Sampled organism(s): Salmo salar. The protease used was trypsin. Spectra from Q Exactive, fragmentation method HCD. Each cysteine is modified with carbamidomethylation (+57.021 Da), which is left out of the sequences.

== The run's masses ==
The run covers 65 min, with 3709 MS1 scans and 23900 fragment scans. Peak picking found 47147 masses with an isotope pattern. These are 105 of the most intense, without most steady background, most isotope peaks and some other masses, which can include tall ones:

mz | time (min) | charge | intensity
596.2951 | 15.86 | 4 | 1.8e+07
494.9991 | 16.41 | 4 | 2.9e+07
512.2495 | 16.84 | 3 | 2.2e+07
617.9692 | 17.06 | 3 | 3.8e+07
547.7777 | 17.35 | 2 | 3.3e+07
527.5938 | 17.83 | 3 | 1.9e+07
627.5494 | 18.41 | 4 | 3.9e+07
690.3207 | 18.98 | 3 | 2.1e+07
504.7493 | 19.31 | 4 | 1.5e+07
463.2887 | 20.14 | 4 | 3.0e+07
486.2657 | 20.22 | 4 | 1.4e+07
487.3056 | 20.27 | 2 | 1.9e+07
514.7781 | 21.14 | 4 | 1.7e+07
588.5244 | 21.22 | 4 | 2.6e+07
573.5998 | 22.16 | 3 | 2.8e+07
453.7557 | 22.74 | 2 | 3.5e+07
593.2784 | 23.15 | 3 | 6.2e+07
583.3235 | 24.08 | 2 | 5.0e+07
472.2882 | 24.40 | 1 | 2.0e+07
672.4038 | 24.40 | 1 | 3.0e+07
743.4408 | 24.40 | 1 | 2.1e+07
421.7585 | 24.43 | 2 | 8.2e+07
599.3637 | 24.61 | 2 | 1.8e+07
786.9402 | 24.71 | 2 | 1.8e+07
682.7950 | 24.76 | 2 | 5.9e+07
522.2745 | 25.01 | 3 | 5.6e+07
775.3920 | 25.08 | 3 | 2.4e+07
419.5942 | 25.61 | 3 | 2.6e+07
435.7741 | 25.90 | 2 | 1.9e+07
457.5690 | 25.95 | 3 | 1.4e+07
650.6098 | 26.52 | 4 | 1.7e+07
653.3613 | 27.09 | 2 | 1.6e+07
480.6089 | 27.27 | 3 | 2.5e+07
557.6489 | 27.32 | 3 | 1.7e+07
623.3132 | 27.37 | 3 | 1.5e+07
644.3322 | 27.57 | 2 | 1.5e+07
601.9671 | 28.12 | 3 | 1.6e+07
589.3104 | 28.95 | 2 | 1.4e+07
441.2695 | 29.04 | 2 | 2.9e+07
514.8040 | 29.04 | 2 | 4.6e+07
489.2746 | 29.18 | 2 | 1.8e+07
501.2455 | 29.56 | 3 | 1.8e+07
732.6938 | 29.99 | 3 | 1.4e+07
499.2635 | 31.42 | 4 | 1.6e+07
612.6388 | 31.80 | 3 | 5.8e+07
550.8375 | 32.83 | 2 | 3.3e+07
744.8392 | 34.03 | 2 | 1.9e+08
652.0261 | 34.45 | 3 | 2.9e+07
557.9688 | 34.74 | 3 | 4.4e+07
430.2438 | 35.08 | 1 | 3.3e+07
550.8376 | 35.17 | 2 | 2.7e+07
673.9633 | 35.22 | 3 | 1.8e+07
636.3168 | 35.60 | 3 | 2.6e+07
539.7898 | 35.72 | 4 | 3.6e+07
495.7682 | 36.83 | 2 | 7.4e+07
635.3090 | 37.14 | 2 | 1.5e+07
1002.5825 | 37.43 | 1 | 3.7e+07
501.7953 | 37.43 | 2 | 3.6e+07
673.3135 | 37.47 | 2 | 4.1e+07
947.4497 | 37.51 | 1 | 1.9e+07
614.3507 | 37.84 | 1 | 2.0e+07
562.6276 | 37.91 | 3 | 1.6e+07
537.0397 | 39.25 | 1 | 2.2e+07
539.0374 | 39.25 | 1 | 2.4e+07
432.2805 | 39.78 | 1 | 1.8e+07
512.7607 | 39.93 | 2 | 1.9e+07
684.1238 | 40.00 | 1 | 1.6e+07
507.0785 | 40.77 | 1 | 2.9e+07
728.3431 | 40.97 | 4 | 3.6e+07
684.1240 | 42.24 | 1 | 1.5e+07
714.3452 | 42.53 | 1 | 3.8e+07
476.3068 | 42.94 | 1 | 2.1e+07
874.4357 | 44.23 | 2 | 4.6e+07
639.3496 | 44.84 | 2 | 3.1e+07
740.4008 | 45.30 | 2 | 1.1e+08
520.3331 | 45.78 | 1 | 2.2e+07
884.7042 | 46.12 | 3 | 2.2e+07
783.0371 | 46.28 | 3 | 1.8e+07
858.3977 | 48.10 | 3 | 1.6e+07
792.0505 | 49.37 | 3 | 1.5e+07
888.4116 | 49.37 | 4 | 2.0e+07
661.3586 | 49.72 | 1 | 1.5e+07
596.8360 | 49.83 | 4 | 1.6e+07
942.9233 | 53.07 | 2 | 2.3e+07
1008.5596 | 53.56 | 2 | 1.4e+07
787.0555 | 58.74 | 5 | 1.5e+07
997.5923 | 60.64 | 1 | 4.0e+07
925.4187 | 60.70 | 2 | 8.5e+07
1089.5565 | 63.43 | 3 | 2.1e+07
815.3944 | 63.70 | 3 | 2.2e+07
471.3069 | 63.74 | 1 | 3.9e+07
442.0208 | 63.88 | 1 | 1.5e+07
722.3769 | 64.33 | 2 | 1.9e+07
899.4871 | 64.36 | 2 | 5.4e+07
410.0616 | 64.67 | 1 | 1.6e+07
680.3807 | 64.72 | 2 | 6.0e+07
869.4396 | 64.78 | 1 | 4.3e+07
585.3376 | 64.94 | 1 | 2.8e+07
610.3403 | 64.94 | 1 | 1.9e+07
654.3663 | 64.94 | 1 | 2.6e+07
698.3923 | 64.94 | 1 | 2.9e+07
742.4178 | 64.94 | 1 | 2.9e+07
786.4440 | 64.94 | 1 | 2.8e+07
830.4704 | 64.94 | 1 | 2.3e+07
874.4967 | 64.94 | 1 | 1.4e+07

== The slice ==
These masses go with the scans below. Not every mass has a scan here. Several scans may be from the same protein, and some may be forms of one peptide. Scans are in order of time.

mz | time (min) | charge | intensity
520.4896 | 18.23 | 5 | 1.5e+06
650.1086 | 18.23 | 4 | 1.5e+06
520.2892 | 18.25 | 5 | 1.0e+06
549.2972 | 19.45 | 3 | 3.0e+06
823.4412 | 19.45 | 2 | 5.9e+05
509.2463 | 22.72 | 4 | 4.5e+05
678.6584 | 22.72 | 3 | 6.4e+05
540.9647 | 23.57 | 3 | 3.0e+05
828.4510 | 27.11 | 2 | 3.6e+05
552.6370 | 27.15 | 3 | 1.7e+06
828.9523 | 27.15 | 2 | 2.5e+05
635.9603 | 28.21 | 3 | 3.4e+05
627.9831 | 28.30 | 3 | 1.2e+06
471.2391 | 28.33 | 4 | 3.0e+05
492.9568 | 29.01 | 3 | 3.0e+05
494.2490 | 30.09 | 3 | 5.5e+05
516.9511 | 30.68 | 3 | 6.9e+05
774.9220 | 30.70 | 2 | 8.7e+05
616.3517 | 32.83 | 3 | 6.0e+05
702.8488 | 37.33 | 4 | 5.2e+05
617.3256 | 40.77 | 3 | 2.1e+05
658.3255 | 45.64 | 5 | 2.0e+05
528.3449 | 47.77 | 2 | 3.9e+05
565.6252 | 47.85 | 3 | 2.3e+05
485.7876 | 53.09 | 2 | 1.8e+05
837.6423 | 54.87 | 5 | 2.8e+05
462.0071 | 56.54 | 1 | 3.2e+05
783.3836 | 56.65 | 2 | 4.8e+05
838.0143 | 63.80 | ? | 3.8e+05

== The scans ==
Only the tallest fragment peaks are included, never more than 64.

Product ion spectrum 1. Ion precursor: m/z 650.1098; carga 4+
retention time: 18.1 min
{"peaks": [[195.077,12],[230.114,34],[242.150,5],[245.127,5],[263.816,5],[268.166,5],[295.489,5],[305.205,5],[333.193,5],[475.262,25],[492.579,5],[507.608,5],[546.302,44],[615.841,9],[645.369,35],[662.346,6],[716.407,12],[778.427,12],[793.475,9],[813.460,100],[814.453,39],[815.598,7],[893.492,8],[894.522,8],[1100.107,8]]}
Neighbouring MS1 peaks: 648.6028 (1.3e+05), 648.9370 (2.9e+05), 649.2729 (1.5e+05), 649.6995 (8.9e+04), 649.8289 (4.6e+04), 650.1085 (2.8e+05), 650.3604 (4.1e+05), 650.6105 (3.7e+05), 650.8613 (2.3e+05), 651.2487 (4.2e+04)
Possible sequences:
* TQTGPVRTGPKPFTTSKPAVAAAASR | 0.90
Protein: Adenylyl cyclase-associated protein (CAP1, B5X2E1)
Peak labels:
230.114: b2+
242.150: AVA internal
245.127: y2-NH3+
268.166: PAV internal
333.193: y3+
475.262: y5+
546.302: y6+
615.841: y13++
645.369: y7+
716.407: y8+
813.460: y9+

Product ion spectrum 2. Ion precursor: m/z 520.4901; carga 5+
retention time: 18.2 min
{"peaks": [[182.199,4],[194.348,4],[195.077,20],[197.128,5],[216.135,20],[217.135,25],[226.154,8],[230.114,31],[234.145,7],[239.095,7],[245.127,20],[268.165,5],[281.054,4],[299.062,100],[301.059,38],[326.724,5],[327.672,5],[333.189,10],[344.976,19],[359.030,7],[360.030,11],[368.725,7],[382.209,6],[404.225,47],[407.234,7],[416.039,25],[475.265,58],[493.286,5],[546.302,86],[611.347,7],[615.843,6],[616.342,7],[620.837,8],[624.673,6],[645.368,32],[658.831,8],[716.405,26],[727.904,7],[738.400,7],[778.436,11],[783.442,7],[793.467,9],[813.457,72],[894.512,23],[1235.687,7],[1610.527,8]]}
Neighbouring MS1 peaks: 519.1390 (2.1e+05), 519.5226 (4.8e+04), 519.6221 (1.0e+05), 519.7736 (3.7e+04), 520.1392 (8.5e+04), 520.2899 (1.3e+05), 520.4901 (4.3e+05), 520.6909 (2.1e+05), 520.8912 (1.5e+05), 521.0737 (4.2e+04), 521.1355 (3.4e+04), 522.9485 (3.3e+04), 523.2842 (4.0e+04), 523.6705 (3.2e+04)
Possible sequences:
* TQTGPVRTGPKPFTTSKPAVAAAASR as its M+1 isotope | 0.90
Protein: Adenylyl cyclase-associated protein (CAP1, B5X2E1)
Peak labels:
197.128: PV internal
216.135: SK internal
226.154: PK internal
230.114: b2+
245.127: y2-NH3+
268.165: PAV internal
333.189: y3+
404.225: y4+
407.234: y9++
475.265: y5+
546.302: y6+
615.843: y13++
616.342: y13++ isotope
645.368: y7+
716.405: y8+
813.457: y9+

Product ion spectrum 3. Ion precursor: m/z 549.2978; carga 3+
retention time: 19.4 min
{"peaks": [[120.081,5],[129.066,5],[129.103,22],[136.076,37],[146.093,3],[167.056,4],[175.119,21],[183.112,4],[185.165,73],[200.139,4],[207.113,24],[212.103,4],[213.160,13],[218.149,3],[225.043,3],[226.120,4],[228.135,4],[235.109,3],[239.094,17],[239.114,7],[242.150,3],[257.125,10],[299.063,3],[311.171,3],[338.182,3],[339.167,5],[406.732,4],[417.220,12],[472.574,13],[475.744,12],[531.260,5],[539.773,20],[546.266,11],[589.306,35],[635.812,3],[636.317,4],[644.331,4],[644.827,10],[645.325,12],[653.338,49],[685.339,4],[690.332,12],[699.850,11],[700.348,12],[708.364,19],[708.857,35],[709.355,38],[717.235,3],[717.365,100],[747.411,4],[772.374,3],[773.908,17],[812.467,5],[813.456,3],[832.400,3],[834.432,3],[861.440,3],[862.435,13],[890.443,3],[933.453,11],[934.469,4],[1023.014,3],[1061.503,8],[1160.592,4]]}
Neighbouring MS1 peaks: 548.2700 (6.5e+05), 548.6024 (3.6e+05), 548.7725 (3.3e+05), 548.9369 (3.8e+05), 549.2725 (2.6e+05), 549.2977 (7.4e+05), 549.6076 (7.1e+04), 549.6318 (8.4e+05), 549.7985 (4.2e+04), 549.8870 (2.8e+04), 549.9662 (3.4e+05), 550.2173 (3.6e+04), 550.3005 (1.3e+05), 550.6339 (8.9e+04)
Possible sequences:
* VIQQVQTFREQNR | 0.99
Protein: Adenylyl cyclase-associated protein (CAP1, B5X2E1)
Peak labels:
120.081: immonium F
175.119: y1+
185.165: a2+
200.139: QV-CO internal
213.160: b2+
228.135: QV internal
242.150: IQ internal
257.125: QQ internal
417.220: y3+
475.744: y7++
531.260: y8-NH3++
539.773: y8++
546.266: y4+
589.306: y9++
644.331: y10-H2O++
644.827: y10-NH3++
645.325: y10-NH3++ isotope
653.338: y10++
685.339: y5-NH3+
708.364: y11-H2O++
708.857: y11-NH3++
709.355: y11-NH3++ isotope
717.365: y11++
773.908: y12++
832.400: y6-NH3+
933.453: y7-NH3+
1061.503: y8-NH3+

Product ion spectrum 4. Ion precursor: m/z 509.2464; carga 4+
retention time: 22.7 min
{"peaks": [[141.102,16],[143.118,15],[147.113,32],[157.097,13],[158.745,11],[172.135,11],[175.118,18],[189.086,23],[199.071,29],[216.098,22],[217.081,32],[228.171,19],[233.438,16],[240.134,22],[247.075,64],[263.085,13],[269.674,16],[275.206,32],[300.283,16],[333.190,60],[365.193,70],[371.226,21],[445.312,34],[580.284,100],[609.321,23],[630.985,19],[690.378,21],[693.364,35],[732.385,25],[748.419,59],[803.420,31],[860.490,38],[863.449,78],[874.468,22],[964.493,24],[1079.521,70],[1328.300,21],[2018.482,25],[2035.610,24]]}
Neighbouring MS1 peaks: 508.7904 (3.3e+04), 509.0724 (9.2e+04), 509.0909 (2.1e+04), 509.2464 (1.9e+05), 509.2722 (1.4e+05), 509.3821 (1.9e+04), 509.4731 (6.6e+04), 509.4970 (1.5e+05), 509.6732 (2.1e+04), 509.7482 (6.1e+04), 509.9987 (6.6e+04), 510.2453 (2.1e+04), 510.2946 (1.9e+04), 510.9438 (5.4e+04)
Possible sequences:
* SQLHNIMMDTDSSEAVKK | 0.99
Protein: Translation initiation factor IF-2 (LOC106570110, A0A1S3M2Z4)
Peak labels:
147.113: y1+
189.086: DT-CO internal
199.071: b2-NH3+
216.098: b2+
217.081: DT internal
228.171: VK internal
247.075: MD internal
275.206: y2+
365.193: LHN internal
445.312: y4+
580.284: b5+
693.364: b6+
748.419: y7+
863.449: y8+
964.493: y9+
1079.521: y10+

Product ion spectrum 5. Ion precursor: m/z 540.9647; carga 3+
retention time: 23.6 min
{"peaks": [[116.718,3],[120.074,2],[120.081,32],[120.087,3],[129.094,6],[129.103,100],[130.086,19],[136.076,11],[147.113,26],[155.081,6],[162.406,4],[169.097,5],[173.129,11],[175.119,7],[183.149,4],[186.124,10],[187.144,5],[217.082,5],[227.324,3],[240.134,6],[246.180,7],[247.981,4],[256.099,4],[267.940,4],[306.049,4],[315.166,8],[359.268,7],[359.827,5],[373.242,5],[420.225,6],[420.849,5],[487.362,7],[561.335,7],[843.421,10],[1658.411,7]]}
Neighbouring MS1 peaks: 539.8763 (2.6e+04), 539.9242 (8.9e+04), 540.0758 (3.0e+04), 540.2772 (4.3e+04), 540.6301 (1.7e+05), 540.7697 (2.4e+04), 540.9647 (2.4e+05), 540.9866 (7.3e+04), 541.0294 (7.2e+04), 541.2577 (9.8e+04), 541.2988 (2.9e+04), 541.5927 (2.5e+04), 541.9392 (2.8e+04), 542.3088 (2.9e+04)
Possible sequences:
* GKESLGGNDFQKLVK as its M+1 isotope | 0.90
Protein: Translation initiation factor IF-2 (LOC106570110, A0A1S3M2Z4)
Peak labels:
120.081: immonium F
129.103: y1-H2O+
130.086: y1-NH3+
147.113: y1+
169.097: b2-NH3+
186.124: b2+
246.180: y2+
315.166: b3+
359.268: y3+
487.362: y4+

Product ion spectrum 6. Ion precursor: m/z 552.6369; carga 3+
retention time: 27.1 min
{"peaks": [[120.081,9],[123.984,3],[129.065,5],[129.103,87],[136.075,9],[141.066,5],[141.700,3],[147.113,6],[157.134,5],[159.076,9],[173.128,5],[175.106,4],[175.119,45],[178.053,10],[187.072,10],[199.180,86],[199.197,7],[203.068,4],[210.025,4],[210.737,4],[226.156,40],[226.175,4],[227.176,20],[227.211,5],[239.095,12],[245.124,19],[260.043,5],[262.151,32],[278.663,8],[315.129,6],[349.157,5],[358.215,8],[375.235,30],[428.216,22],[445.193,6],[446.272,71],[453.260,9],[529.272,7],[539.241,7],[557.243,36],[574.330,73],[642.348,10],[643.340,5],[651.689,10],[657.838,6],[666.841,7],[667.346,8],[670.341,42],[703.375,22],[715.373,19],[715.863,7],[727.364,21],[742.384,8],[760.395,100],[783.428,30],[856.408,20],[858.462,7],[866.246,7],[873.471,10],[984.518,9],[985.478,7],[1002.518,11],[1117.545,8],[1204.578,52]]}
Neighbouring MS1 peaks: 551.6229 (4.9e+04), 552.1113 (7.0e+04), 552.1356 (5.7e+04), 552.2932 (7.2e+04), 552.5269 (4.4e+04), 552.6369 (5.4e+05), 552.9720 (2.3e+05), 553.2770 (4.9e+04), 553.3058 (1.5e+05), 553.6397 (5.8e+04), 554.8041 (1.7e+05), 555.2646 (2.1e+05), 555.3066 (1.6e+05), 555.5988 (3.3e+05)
Possible sequences:
* ILPKSDEIGEQALSR | 0.99
Protein: Hemoglobin subunit alpha-4 (HBA4, B5XD73) (or a close relative)
Peak labels:
159.076: GE-CO internal
175.119: y1+
187.072: GE internal
199.180: a2+
203.068: SD internal
226.156: PK internal
227.176: b2+
245.124: y2-NH3+
262.151: y2+
278.663: y5-H2O++
315.129: GEQ internal
375.235: y3+
428.216: PKSD internal
445.193: SDEI internal
446.272: y4+
574.330: y5+
657.838: y12-H2O++
666.841: y12++
667.346: y12++ isotope
670.341: PKSDEI internal
703.375: y6+
715.373: y13++
742.384: y7-H2O+
760.395: y7+
783.428: b7+
873.471: y8+
984.518: y9-H2O+
1002.518: y9+
1117.545: y10+
1204.578: y11+

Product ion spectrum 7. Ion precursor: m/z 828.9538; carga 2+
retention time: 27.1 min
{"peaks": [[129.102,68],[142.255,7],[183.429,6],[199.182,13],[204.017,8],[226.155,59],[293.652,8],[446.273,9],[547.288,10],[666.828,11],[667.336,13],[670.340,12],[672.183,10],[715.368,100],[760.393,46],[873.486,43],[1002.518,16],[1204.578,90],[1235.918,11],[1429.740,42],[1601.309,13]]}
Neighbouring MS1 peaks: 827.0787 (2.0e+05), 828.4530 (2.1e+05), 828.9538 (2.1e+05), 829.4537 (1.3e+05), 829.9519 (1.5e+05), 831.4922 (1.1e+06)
Possible sequences:
* ILPKSDEIGEQALSR as its M+1 isotope | 0.99
Protein: Hemoglobin subunit alpha-4 (HBA4, B5XD73) (or a close relative)
Peak labels:
199.182: a2+
226.155: PK internal
446.273: y4+
670.340: PKSDEI internal
715.368: y13++
760.393: y7+
873.486: y8+
1002.518: y9+
1204.578: y11+
1429.740: y13+

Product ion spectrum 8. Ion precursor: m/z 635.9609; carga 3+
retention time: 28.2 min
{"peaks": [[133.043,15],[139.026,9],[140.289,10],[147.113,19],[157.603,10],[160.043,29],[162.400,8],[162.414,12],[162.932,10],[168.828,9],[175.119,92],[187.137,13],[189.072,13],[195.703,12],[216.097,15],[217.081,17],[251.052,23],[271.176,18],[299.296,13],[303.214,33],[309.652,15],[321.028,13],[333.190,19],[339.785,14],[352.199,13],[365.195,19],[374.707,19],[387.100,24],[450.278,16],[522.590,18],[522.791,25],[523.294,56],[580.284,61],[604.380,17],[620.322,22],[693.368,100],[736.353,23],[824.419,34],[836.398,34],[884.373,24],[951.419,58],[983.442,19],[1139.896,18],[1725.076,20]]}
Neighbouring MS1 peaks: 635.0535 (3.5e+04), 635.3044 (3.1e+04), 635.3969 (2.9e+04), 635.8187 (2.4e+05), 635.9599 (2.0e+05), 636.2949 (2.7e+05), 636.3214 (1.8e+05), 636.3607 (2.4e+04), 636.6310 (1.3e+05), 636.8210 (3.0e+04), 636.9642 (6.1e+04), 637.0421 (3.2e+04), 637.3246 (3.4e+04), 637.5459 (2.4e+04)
Relative to scan 4, this peptide measures about 128.10 Da lighter. Recurring here: scan 4's b2+, b5+, b6+ and y1+. Shifted by that mass: scan 4's y7+ to 620.322 (y6+ here), y9+ to 836.398 (y8+ here), y10+ to 951.419 (y9+ here).
Possible sequences:
* SQLHNIMMDTDSSEAVK | 0.99
Protein: Translation initiation factor IF-2 (LOC106570110, A0A1S3M2Z4)
Peak labels:
147.113: y1+
216.097: b2+
365.195: LHN internal
580.284: b5+
620.322: y6+
693.368: b6+
836.398: y8+
951.419: y9+

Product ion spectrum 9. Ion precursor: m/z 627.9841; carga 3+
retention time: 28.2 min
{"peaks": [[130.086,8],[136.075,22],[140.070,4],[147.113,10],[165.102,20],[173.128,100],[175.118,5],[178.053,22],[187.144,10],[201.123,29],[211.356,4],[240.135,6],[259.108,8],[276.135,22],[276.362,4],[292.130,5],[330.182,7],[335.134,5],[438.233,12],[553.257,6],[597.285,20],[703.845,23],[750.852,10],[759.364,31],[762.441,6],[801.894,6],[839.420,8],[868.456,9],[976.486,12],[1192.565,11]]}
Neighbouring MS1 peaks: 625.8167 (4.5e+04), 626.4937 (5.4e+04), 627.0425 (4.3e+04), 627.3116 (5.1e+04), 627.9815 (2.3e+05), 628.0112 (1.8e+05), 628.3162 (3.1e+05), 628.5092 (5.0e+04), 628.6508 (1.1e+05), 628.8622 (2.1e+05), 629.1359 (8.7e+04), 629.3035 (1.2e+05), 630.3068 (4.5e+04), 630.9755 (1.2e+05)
Possible sequences:
* SLFQTISEHTKGDYQK | 0.98
Protein: Annexin (LOC106561857, A0ABM3CDB3)
Peak labels:
130.086: y1-NH3+
136.075: immonium Y
147.113: y1+
173.128: a2+
201.123: b2+
276.135: FQ internal
292.130: YQ internal
330.182: b3-H2O+
438.233: y3+
553.257: y4+
703.845: y12++
759.364: y13-NH3++
839.420: y7+
976.486: y8+
1192.565: y10+

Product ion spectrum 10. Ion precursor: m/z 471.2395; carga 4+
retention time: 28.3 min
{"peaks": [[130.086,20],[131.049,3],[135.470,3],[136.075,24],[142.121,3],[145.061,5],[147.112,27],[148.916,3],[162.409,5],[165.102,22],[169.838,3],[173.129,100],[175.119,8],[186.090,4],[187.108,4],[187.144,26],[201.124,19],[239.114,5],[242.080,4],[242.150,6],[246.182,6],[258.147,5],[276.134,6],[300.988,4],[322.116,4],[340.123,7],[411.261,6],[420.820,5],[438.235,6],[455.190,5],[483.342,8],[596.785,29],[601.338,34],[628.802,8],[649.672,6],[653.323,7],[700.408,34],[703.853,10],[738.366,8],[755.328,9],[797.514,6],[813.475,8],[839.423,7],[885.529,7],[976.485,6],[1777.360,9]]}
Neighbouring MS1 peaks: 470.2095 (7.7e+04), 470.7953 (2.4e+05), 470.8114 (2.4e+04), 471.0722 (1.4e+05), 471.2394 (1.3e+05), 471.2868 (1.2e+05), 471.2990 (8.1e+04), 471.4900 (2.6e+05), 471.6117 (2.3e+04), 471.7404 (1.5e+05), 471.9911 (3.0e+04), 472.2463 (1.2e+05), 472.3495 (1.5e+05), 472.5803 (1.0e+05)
Same neutral mass as scan 9, at another charge and at about the same time. Recurring here: that scan's b2+, y1+, y3+, y7+, y8+ and y12++.
Possible sequences:
* SLFQTISEHTKGDYQK | 0.99
Protein: Annexin (LOC106561857, A0ABM3CDB3)
Peak labels:
130.086: y1-NH3+
136.075: immonium Y
147.112: y1+
173.129: a2+
201.124: b2+
239.114: HT internal
258.147: y2-NH3+
276.134: FQ internal
438.235: y3+
455.190: SEHT internal
596.785: y10++
653.323: y11++
703.853: y12++
738.366: y6+
839.423: y7+
976.485: y8+

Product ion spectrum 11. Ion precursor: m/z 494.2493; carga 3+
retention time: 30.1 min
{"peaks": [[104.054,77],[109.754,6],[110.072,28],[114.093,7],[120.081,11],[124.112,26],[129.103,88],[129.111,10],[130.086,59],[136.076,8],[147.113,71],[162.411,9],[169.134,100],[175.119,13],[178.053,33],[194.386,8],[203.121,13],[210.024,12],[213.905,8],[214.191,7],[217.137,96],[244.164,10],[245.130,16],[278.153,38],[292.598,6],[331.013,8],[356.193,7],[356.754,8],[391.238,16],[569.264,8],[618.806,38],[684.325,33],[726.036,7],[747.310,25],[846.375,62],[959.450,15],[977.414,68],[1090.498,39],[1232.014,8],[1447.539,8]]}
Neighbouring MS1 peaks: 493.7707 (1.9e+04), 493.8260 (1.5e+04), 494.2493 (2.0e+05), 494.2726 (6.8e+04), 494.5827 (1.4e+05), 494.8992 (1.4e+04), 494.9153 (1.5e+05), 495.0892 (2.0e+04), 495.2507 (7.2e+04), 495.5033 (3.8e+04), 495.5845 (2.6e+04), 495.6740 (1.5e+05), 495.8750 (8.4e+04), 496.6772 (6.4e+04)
Possible sequences:
* IMVSRCEVDLMK | 0.99
Protein: Annexin (LOC106561857, A0ABM3CDB3)
Peak labels:
104.054: immonium M
129.103: y1-H2O+
129.111: immonium R
130.086: y1-NH3+
147.113: y1+
217.137: a2+
245.130: b2+
278.153: y2+
391.238: y3+
618.806: y10++
684.325: y11++
1090.498: b9+

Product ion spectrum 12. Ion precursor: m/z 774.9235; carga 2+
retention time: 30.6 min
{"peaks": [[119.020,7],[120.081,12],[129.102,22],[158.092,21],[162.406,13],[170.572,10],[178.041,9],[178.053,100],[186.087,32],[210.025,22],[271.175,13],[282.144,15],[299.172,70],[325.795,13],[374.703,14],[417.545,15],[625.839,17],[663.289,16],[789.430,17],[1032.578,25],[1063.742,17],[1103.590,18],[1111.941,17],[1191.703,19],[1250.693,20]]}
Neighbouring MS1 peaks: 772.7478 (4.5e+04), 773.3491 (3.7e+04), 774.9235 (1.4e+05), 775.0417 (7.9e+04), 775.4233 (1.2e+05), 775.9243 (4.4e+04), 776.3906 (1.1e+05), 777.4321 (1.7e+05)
Possible sequences:
* NALFASLNKGADVTK | 0.90
Protein: Adenylyl cyclase-associated protein (CAP1, B5X2E1)
Peak labels:
120.081: immonium F
129.102: y1-H2O+
158.092: a2+
186.087: b2+
271.175: a3+
282.144: b3-NH3+
299.172: b3+
625.839: y12++
1032.578: y10+
1103.590: y11+
1250.693: y12+

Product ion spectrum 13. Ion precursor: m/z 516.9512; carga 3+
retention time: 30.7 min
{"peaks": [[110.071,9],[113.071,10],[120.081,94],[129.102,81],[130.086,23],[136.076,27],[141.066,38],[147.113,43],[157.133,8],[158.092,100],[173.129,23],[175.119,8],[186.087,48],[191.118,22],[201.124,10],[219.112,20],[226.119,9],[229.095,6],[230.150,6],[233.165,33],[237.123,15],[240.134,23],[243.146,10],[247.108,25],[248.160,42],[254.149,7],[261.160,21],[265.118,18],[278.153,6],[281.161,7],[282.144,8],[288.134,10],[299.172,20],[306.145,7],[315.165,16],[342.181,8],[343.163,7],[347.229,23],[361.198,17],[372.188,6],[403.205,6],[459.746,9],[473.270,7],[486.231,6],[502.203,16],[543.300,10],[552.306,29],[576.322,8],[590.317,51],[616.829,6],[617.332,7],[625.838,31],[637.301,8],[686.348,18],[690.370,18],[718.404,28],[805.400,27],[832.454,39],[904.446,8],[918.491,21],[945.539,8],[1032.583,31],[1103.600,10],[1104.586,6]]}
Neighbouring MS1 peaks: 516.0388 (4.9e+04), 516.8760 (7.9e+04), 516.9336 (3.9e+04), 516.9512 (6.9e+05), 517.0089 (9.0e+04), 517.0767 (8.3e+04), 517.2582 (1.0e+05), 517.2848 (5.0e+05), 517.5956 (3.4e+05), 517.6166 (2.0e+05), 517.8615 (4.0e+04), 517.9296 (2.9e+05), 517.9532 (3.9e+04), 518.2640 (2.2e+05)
Same neutral mass as scan 12, at another charge and at about the same time. The peaks in common include scan 12's b2+, b3+, y10+, y11+ and y12++.
Possible sequences:
* NALFASLNKGADVTK | 0.99
Protein: Adenylyl cyclase-associated protein (CAP1, B5X2E1)
Peak labels:
120.081: immonium F
129.102: y1-H2O+
130.086: y1-NH3+
147.113: y1+
158.092: a2+
173.129: SL-CO internal
186.087: b2+
191.118: FA-CO internal
201.124: SL internal
219.112: FA internal
230.150: y2-H2O+
233.165: LF-CO internal
243.146: NK internal
248.160: y2+
261.160: LF internal
281.161: b3-H2O+
282.144: b3-NH3+
288.134: FAS-H2O internal
299.172: b3+
306.145: FAS internal
315.165: SLN internal
343.163: GADV internal
347.229: y3+
372.188: KGAD internal
473.270: y9++
543.300: y11-H2O++
552.306: y11++
590.317: y6+
616.829: y12-H2O++
617.332: y12-NH3++
625.838: y12++
718.404: y7+
832.454: y8+
945.539: y9+
1032.583: y10+
1103.600: y11+

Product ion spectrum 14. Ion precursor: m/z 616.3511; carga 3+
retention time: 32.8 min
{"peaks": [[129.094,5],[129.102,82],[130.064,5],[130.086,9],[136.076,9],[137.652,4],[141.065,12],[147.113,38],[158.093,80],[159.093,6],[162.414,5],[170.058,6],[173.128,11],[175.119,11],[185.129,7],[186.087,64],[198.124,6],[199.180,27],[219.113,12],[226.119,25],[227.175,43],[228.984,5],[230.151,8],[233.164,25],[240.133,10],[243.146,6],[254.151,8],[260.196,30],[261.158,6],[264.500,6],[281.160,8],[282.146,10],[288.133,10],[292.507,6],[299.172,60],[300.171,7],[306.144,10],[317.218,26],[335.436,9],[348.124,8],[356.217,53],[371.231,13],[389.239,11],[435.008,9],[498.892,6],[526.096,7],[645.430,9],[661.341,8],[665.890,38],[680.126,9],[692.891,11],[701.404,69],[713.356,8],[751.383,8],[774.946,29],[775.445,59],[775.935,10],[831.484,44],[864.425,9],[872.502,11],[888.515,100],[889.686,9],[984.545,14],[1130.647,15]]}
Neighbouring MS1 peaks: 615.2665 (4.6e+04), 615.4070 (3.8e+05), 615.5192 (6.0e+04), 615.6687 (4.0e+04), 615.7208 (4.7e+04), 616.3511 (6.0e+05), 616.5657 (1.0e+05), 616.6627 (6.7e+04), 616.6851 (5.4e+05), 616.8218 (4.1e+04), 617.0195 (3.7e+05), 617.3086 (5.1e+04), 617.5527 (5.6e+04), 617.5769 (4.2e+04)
Compared with scan 12, the neutral mass is about 298.20 Da heavier. Recurring here: that scan's b2+ and b3+. Moved by the same mass, divided by the ion's charge: scan 12's y12++ to 774.946 (y15++ here).
Possible sequences:
* NALFASLNKGADVTKGLK | 0.99
Protein: Adenylyl cyclase-associated protein (CAP1, B5X2E1)
Peak labels:
129.102: y1-H2O+
130.086: y1-NH3+
147.113: y1+
158.093: a2+
185.129: AL internal
186.087: b2+
219.113: FA internal
230.151: TK internal
233.164: LF-CO internal
243.146: NK internal
260.196: y2+
261.158: LF internal
281.160: b3-H2O+
282.146: b3-NH3+
288.133: FAS-H2O internal
299.172: b3+
306.144: FAS internal
317.218: y3+
645.430: y6+
665.890: y13++
692.891: y14-NH3++
701.404: y14++
774.946: y15++
831.484: y8+
888.515: y9+
1130.647: y11+

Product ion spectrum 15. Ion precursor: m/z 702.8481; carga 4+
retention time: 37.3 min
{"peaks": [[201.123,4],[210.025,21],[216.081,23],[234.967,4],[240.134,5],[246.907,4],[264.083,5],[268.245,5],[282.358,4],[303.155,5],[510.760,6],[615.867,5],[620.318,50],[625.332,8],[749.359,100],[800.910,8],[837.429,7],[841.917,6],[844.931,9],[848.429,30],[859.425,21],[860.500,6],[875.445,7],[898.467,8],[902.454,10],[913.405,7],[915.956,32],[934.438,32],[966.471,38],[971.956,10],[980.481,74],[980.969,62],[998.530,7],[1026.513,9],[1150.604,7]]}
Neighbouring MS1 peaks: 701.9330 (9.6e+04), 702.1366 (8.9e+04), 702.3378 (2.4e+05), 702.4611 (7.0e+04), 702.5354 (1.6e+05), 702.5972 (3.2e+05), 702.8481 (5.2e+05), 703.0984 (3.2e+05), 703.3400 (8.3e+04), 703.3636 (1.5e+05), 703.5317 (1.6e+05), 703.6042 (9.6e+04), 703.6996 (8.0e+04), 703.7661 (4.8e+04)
Possible sequences:
* NAQTTFRDPVRELSTNEVESMNLR as its M+1 isotope | 0.60
* something else | 0.40
Protein: Spermidine synthase (srm, A0A1S3ME06), if the peptide is right
Peak labels:
201.123: LS internal
620.318: y5+
749.359: y6+
848.429: y7+
915.956: b16++
934.438: b8+
980.481: b17++

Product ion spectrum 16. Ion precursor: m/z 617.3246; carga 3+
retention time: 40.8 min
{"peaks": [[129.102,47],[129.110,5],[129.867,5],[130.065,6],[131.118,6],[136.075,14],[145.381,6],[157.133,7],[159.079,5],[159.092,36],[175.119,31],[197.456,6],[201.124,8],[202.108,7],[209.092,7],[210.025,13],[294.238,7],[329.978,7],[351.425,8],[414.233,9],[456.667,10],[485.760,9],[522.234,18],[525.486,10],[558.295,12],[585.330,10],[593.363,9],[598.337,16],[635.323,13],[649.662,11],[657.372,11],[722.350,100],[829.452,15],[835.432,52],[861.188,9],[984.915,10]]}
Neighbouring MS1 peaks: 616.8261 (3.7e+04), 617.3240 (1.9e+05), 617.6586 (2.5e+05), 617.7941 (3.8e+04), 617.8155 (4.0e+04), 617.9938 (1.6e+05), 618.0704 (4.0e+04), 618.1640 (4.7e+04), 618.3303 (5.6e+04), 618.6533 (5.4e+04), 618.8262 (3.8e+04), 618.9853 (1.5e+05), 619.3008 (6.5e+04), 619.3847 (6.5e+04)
Possible sequences:
* RKGTDVATWISIMSER | 0.99
Protein: Annexin (LOC106561857, A0ABM3CDB3)
Peak labels:
159.092: immonium W
175.119: y1+
201.124: IS internal
522.234: y4+
558.295: b5+
635.323: y5+
657.372: b6+
722.350: y6+
829.452: b8+
835.432: y7+

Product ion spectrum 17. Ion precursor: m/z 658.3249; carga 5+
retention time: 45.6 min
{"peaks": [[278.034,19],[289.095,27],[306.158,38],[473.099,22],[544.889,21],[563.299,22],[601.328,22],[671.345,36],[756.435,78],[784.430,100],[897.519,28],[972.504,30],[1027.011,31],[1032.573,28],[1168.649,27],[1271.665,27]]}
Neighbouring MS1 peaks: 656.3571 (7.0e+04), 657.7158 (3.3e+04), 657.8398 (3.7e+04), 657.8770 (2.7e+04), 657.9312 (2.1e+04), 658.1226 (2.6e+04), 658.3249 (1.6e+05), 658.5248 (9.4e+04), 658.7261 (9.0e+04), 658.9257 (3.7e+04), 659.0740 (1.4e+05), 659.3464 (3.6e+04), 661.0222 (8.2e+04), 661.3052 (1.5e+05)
Possible sequences:
* TALRDGGILCCQGECQWLHLELIKEMR as its M+1 isotope | 0.60
* something else | 0.40
Protein: Spermidine synthase (srm, A0A1S3ME06), if the peptide is right
Peak labels:
289.095: CQ internal
306.158: y2+
563.299: y4+
671.345: b7+
756.435: a8+
784.430: b8+
897.519: b9+
1027.011: y16-NH3++
1168.649: y9+

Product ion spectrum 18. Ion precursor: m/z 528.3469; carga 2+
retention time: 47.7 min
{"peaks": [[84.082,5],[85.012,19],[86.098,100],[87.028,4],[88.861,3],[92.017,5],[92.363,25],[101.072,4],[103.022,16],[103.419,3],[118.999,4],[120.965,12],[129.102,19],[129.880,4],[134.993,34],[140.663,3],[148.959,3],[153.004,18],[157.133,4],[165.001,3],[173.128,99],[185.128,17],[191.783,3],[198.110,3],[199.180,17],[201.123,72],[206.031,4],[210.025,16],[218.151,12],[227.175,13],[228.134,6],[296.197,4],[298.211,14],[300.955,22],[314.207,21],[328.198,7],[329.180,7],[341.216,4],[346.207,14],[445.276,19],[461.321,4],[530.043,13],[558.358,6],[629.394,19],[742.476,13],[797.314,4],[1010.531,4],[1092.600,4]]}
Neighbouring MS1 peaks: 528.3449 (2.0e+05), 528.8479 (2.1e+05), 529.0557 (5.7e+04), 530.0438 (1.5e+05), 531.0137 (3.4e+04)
Possible sequences:
* SLLLALVQAK | 0.99
Protein: Annexin (LOC106561857, A0ABM3CDB3)
Peak labels:
86.098: immonium L/I
101.072: immonium Q
129.102: y1-H2O+
157.133: LA-CO internal
173.128: a2+
185.128: LA internal
199.180: LL-CO internal
201.123: b2+
218.151: y2+
227.175: LL internal
228.134: VQ internal
296.197: b3-H2O+
298.211: LLA internal
314.207: b3+
328.198: y3-H2O+
329.180: y3-NH3+
341.216: LVQ internal
346.207: y3+
445.276: y4+
558.358: y5+
629.394: y6+
742.476: y7+

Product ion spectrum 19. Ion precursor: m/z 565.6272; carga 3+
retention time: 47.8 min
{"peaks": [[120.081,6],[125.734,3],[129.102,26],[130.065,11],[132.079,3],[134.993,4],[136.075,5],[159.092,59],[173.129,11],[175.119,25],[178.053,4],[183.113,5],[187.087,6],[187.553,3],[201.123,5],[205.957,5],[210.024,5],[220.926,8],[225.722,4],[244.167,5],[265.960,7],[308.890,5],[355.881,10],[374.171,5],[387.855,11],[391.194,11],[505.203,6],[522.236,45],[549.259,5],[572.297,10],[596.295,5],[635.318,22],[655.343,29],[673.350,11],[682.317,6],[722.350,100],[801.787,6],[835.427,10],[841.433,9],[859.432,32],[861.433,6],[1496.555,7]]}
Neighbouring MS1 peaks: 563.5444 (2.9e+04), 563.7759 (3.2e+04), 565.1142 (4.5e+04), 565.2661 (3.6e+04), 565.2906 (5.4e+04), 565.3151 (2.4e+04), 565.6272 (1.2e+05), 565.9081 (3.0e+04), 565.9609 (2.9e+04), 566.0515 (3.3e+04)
Possible sequences:
* KGTDVATWISIMSER as its M+1 isotope | 0.99
Protein: Annexin (LOC106561857, A0ABM3CDB3)
Peak labels:
159.092: immonium W
173.129: IS-CO internal
175.119: y1+
183.113: IS-H2O internal
201.123: IS internal
374.171: y3-NH3+
391.194: y3+
505.203: y4-NH3+
522.236: y4+
572.297: b6+
635.318: y5+
655.343: b7-H2O+
673.350: b7+
722.350: y6+
835.427: y7+
859.432: b8+

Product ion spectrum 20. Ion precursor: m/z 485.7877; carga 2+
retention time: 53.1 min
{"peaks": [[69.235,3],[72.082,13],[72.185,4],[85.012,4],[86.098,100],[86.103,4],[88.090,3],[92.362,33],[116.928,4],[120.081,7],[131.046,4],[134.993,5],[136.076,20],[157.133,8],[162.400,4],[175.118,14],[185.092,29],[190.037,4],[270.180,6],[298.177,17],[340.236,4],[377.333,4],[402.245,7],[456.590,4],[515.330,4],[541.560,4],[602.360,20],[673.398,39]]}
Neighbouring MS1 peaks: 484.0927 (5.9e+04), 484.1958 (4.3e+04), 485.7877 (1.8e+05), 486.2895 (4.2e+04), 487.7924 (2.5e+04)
Possible sequences:
* [+42.0106]-AALASLVQR | 0.99
Protein: a variant or close relative of Adenylyl cyclase-associated protein (CAP1, B5X2E1)
Peak labels:
72.082: immonium V
86.098: immonium L/I
175.118: y1+
185.092: b2+
270.180: a3+
298.177: b3+
402.245: y3+
515.330: y4+
602.360: y5+
673.398: y6+

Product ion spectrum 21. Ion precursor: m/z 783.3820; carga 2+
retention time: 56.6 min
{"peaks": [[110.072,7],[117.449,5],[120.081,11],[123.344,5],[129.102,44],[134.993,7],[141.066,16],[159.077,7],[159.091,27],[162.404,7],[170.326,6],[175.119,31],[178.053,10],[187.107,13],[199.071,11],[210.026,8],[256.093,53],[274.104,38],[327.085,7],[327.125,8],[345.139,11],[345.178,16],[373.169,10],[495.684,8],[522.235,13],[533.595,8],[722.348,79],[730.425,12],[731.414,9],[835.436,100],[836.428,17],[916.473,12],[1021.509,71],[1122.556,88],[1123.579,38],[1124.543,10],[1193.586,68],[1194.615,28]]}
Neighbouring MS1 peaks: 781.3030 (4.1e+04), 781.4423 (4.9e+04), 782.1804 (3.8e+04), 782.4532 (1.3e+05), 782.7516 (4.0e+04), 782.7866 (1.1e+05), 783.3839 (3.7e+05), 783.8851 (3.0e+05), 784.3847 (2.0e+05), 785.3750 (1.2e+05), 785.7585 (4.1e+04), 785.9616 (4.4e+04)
Against scan 16, this peptide measures about 284.20 Da lighter. Shared peaks include scan 16's y1+, y4+, y6+ and y7+. Shifted by that mass: scan 16's b6+ to 373.169 (b4+ here).
Possible sequences:
* GTDVATWISIMSER | 0.99
Protein: Annexin (LOC106561857, A0ABM3CDB3)
Peak labels:
141.066: b2-H2O+
159.077: b2+
159.091: immonium W
175.119: y1+
256.093: b3-H2O+
274.104: b3+
345.178: a4+
373.169: b4+
522.235: y4+
722.348: y6+
835.436: y7+
1021.509: y8+
1122.556: y9+
1193.586: y10+

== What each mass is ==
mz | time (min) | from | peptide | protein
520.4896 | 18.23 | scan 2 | TQTGPVRTGPKPFTTSKPAVAAAASR as its M+1 isotope | CAP1
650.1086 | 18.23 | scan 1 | TQTGPVRTGPKPFTTSKPAVAAAASR | CAP1
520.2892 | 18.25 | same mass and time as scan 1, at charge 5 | TQTGPVRTGPKPFTTSKPAVAAAASR | CAP1
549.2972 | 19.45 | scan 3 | VIQQVQTFREQNR | CAP1
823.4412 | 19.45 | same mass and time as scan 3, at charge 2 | VIQQVQTFREQNR | CAP1
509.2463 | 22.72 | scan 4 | SQLHNIMMDTDSSEAVKK | Translation initiation factor IF-2 (A0A1S3M2Z4)
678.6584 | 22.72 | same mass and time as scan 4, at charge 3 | SQLHNIMMDTDSSEAVKK | Translation initiation factor IF-2 (A0A1S3M2Z4)
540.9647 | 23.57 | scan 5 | GKESLGGNDFQKLVK as its M+1 isotope | Translation initiation factor IF-2 (A0A1S3M2Z4)
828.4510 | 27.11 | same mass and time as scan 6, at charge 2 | ILPKSDEIGEQALSR | HBA4 (or a close relative)
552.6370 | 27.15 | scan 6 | ILPKSDEIGEQALSR | HBA4 (or a close relative)
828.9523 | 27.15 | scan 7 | ILPKSDEIGEQALSR as its M+1 isotope | HBA4 (or a close relative)
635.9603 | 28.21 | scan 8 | SQLHNIMMDTDSSEAVK | Translation initiation factor IF-2 (A0A1S3M2Z4)
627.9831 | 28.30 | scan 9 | SLFQTISEHTKGDYQK | Annexin (A0ABM3CDB3)
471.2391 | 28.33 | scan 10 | SLFQTISEHTKGDYQK | Annexin (A0ABM3CDB3)
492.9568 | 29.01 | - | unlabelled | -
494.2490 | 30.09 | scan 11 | IMVSRCEVDLMK | Annexin (A0ABM3CDB3)
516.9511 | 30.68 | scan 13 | NALFASLNKGADVTK | CAP1
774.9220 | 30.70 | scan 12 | NALFASLNKGADVTK | CAP1
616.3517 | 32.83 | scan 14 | NALFASLNKGADVTKGLK | CAP1
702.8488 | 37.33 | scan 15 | NAQTTFRDPVRELSTNEVESMNLR as its M+1 isotope (uncertain) | srm, if the peptide is right
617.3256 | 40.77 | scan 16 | RKGTDVATWISIMSER | Annexin (A0ABM3CDB3)
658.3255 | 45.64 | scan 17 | TALRDGGILCCQGECQWLHLELIKEMR as its M+1 isotope (uncertain) | srm, if the peptide is right
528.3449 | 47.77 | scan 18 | SLLLALVQAK | Annexin (A0ABM3CDB3)
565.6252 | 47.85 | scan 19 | KGTDVATWISIMSER as its M+1 isotope | Annexin (A0ABM3CDB3)
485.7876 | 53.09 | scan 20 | [+42.0106]-AALASLVQR | a variant or close relative of CAP1
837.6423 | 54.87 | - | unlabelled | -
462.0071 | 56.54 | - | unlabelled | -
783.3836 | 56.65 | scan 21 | GTDVATWISIMSER | Annexin (A0ABM3CDB3)
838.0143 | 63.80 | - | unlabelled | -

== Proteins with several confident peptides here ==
- Scans 1, 2, 3, 12, 13, 14 and 20: 5 peptides of Adenylyl cyclase-associated protein (CAP1, B5X2E1) or of its close relatives.
- Scans 4, 5 and 8: 3 peptides of Translation initiation factor IF-2 (LOC106570110, A0A1S3M2Z4). These scans cover residues 24-56 of its 177 residues.
- Scans 9, 10, 11, 16, 18, 19 and 21: 6 peptides of Annexin (LOC106561857, A0ABM3CDB3). These scans cover residues 202-211, 238-253, 324-335 and 347-362 of its 372 residues.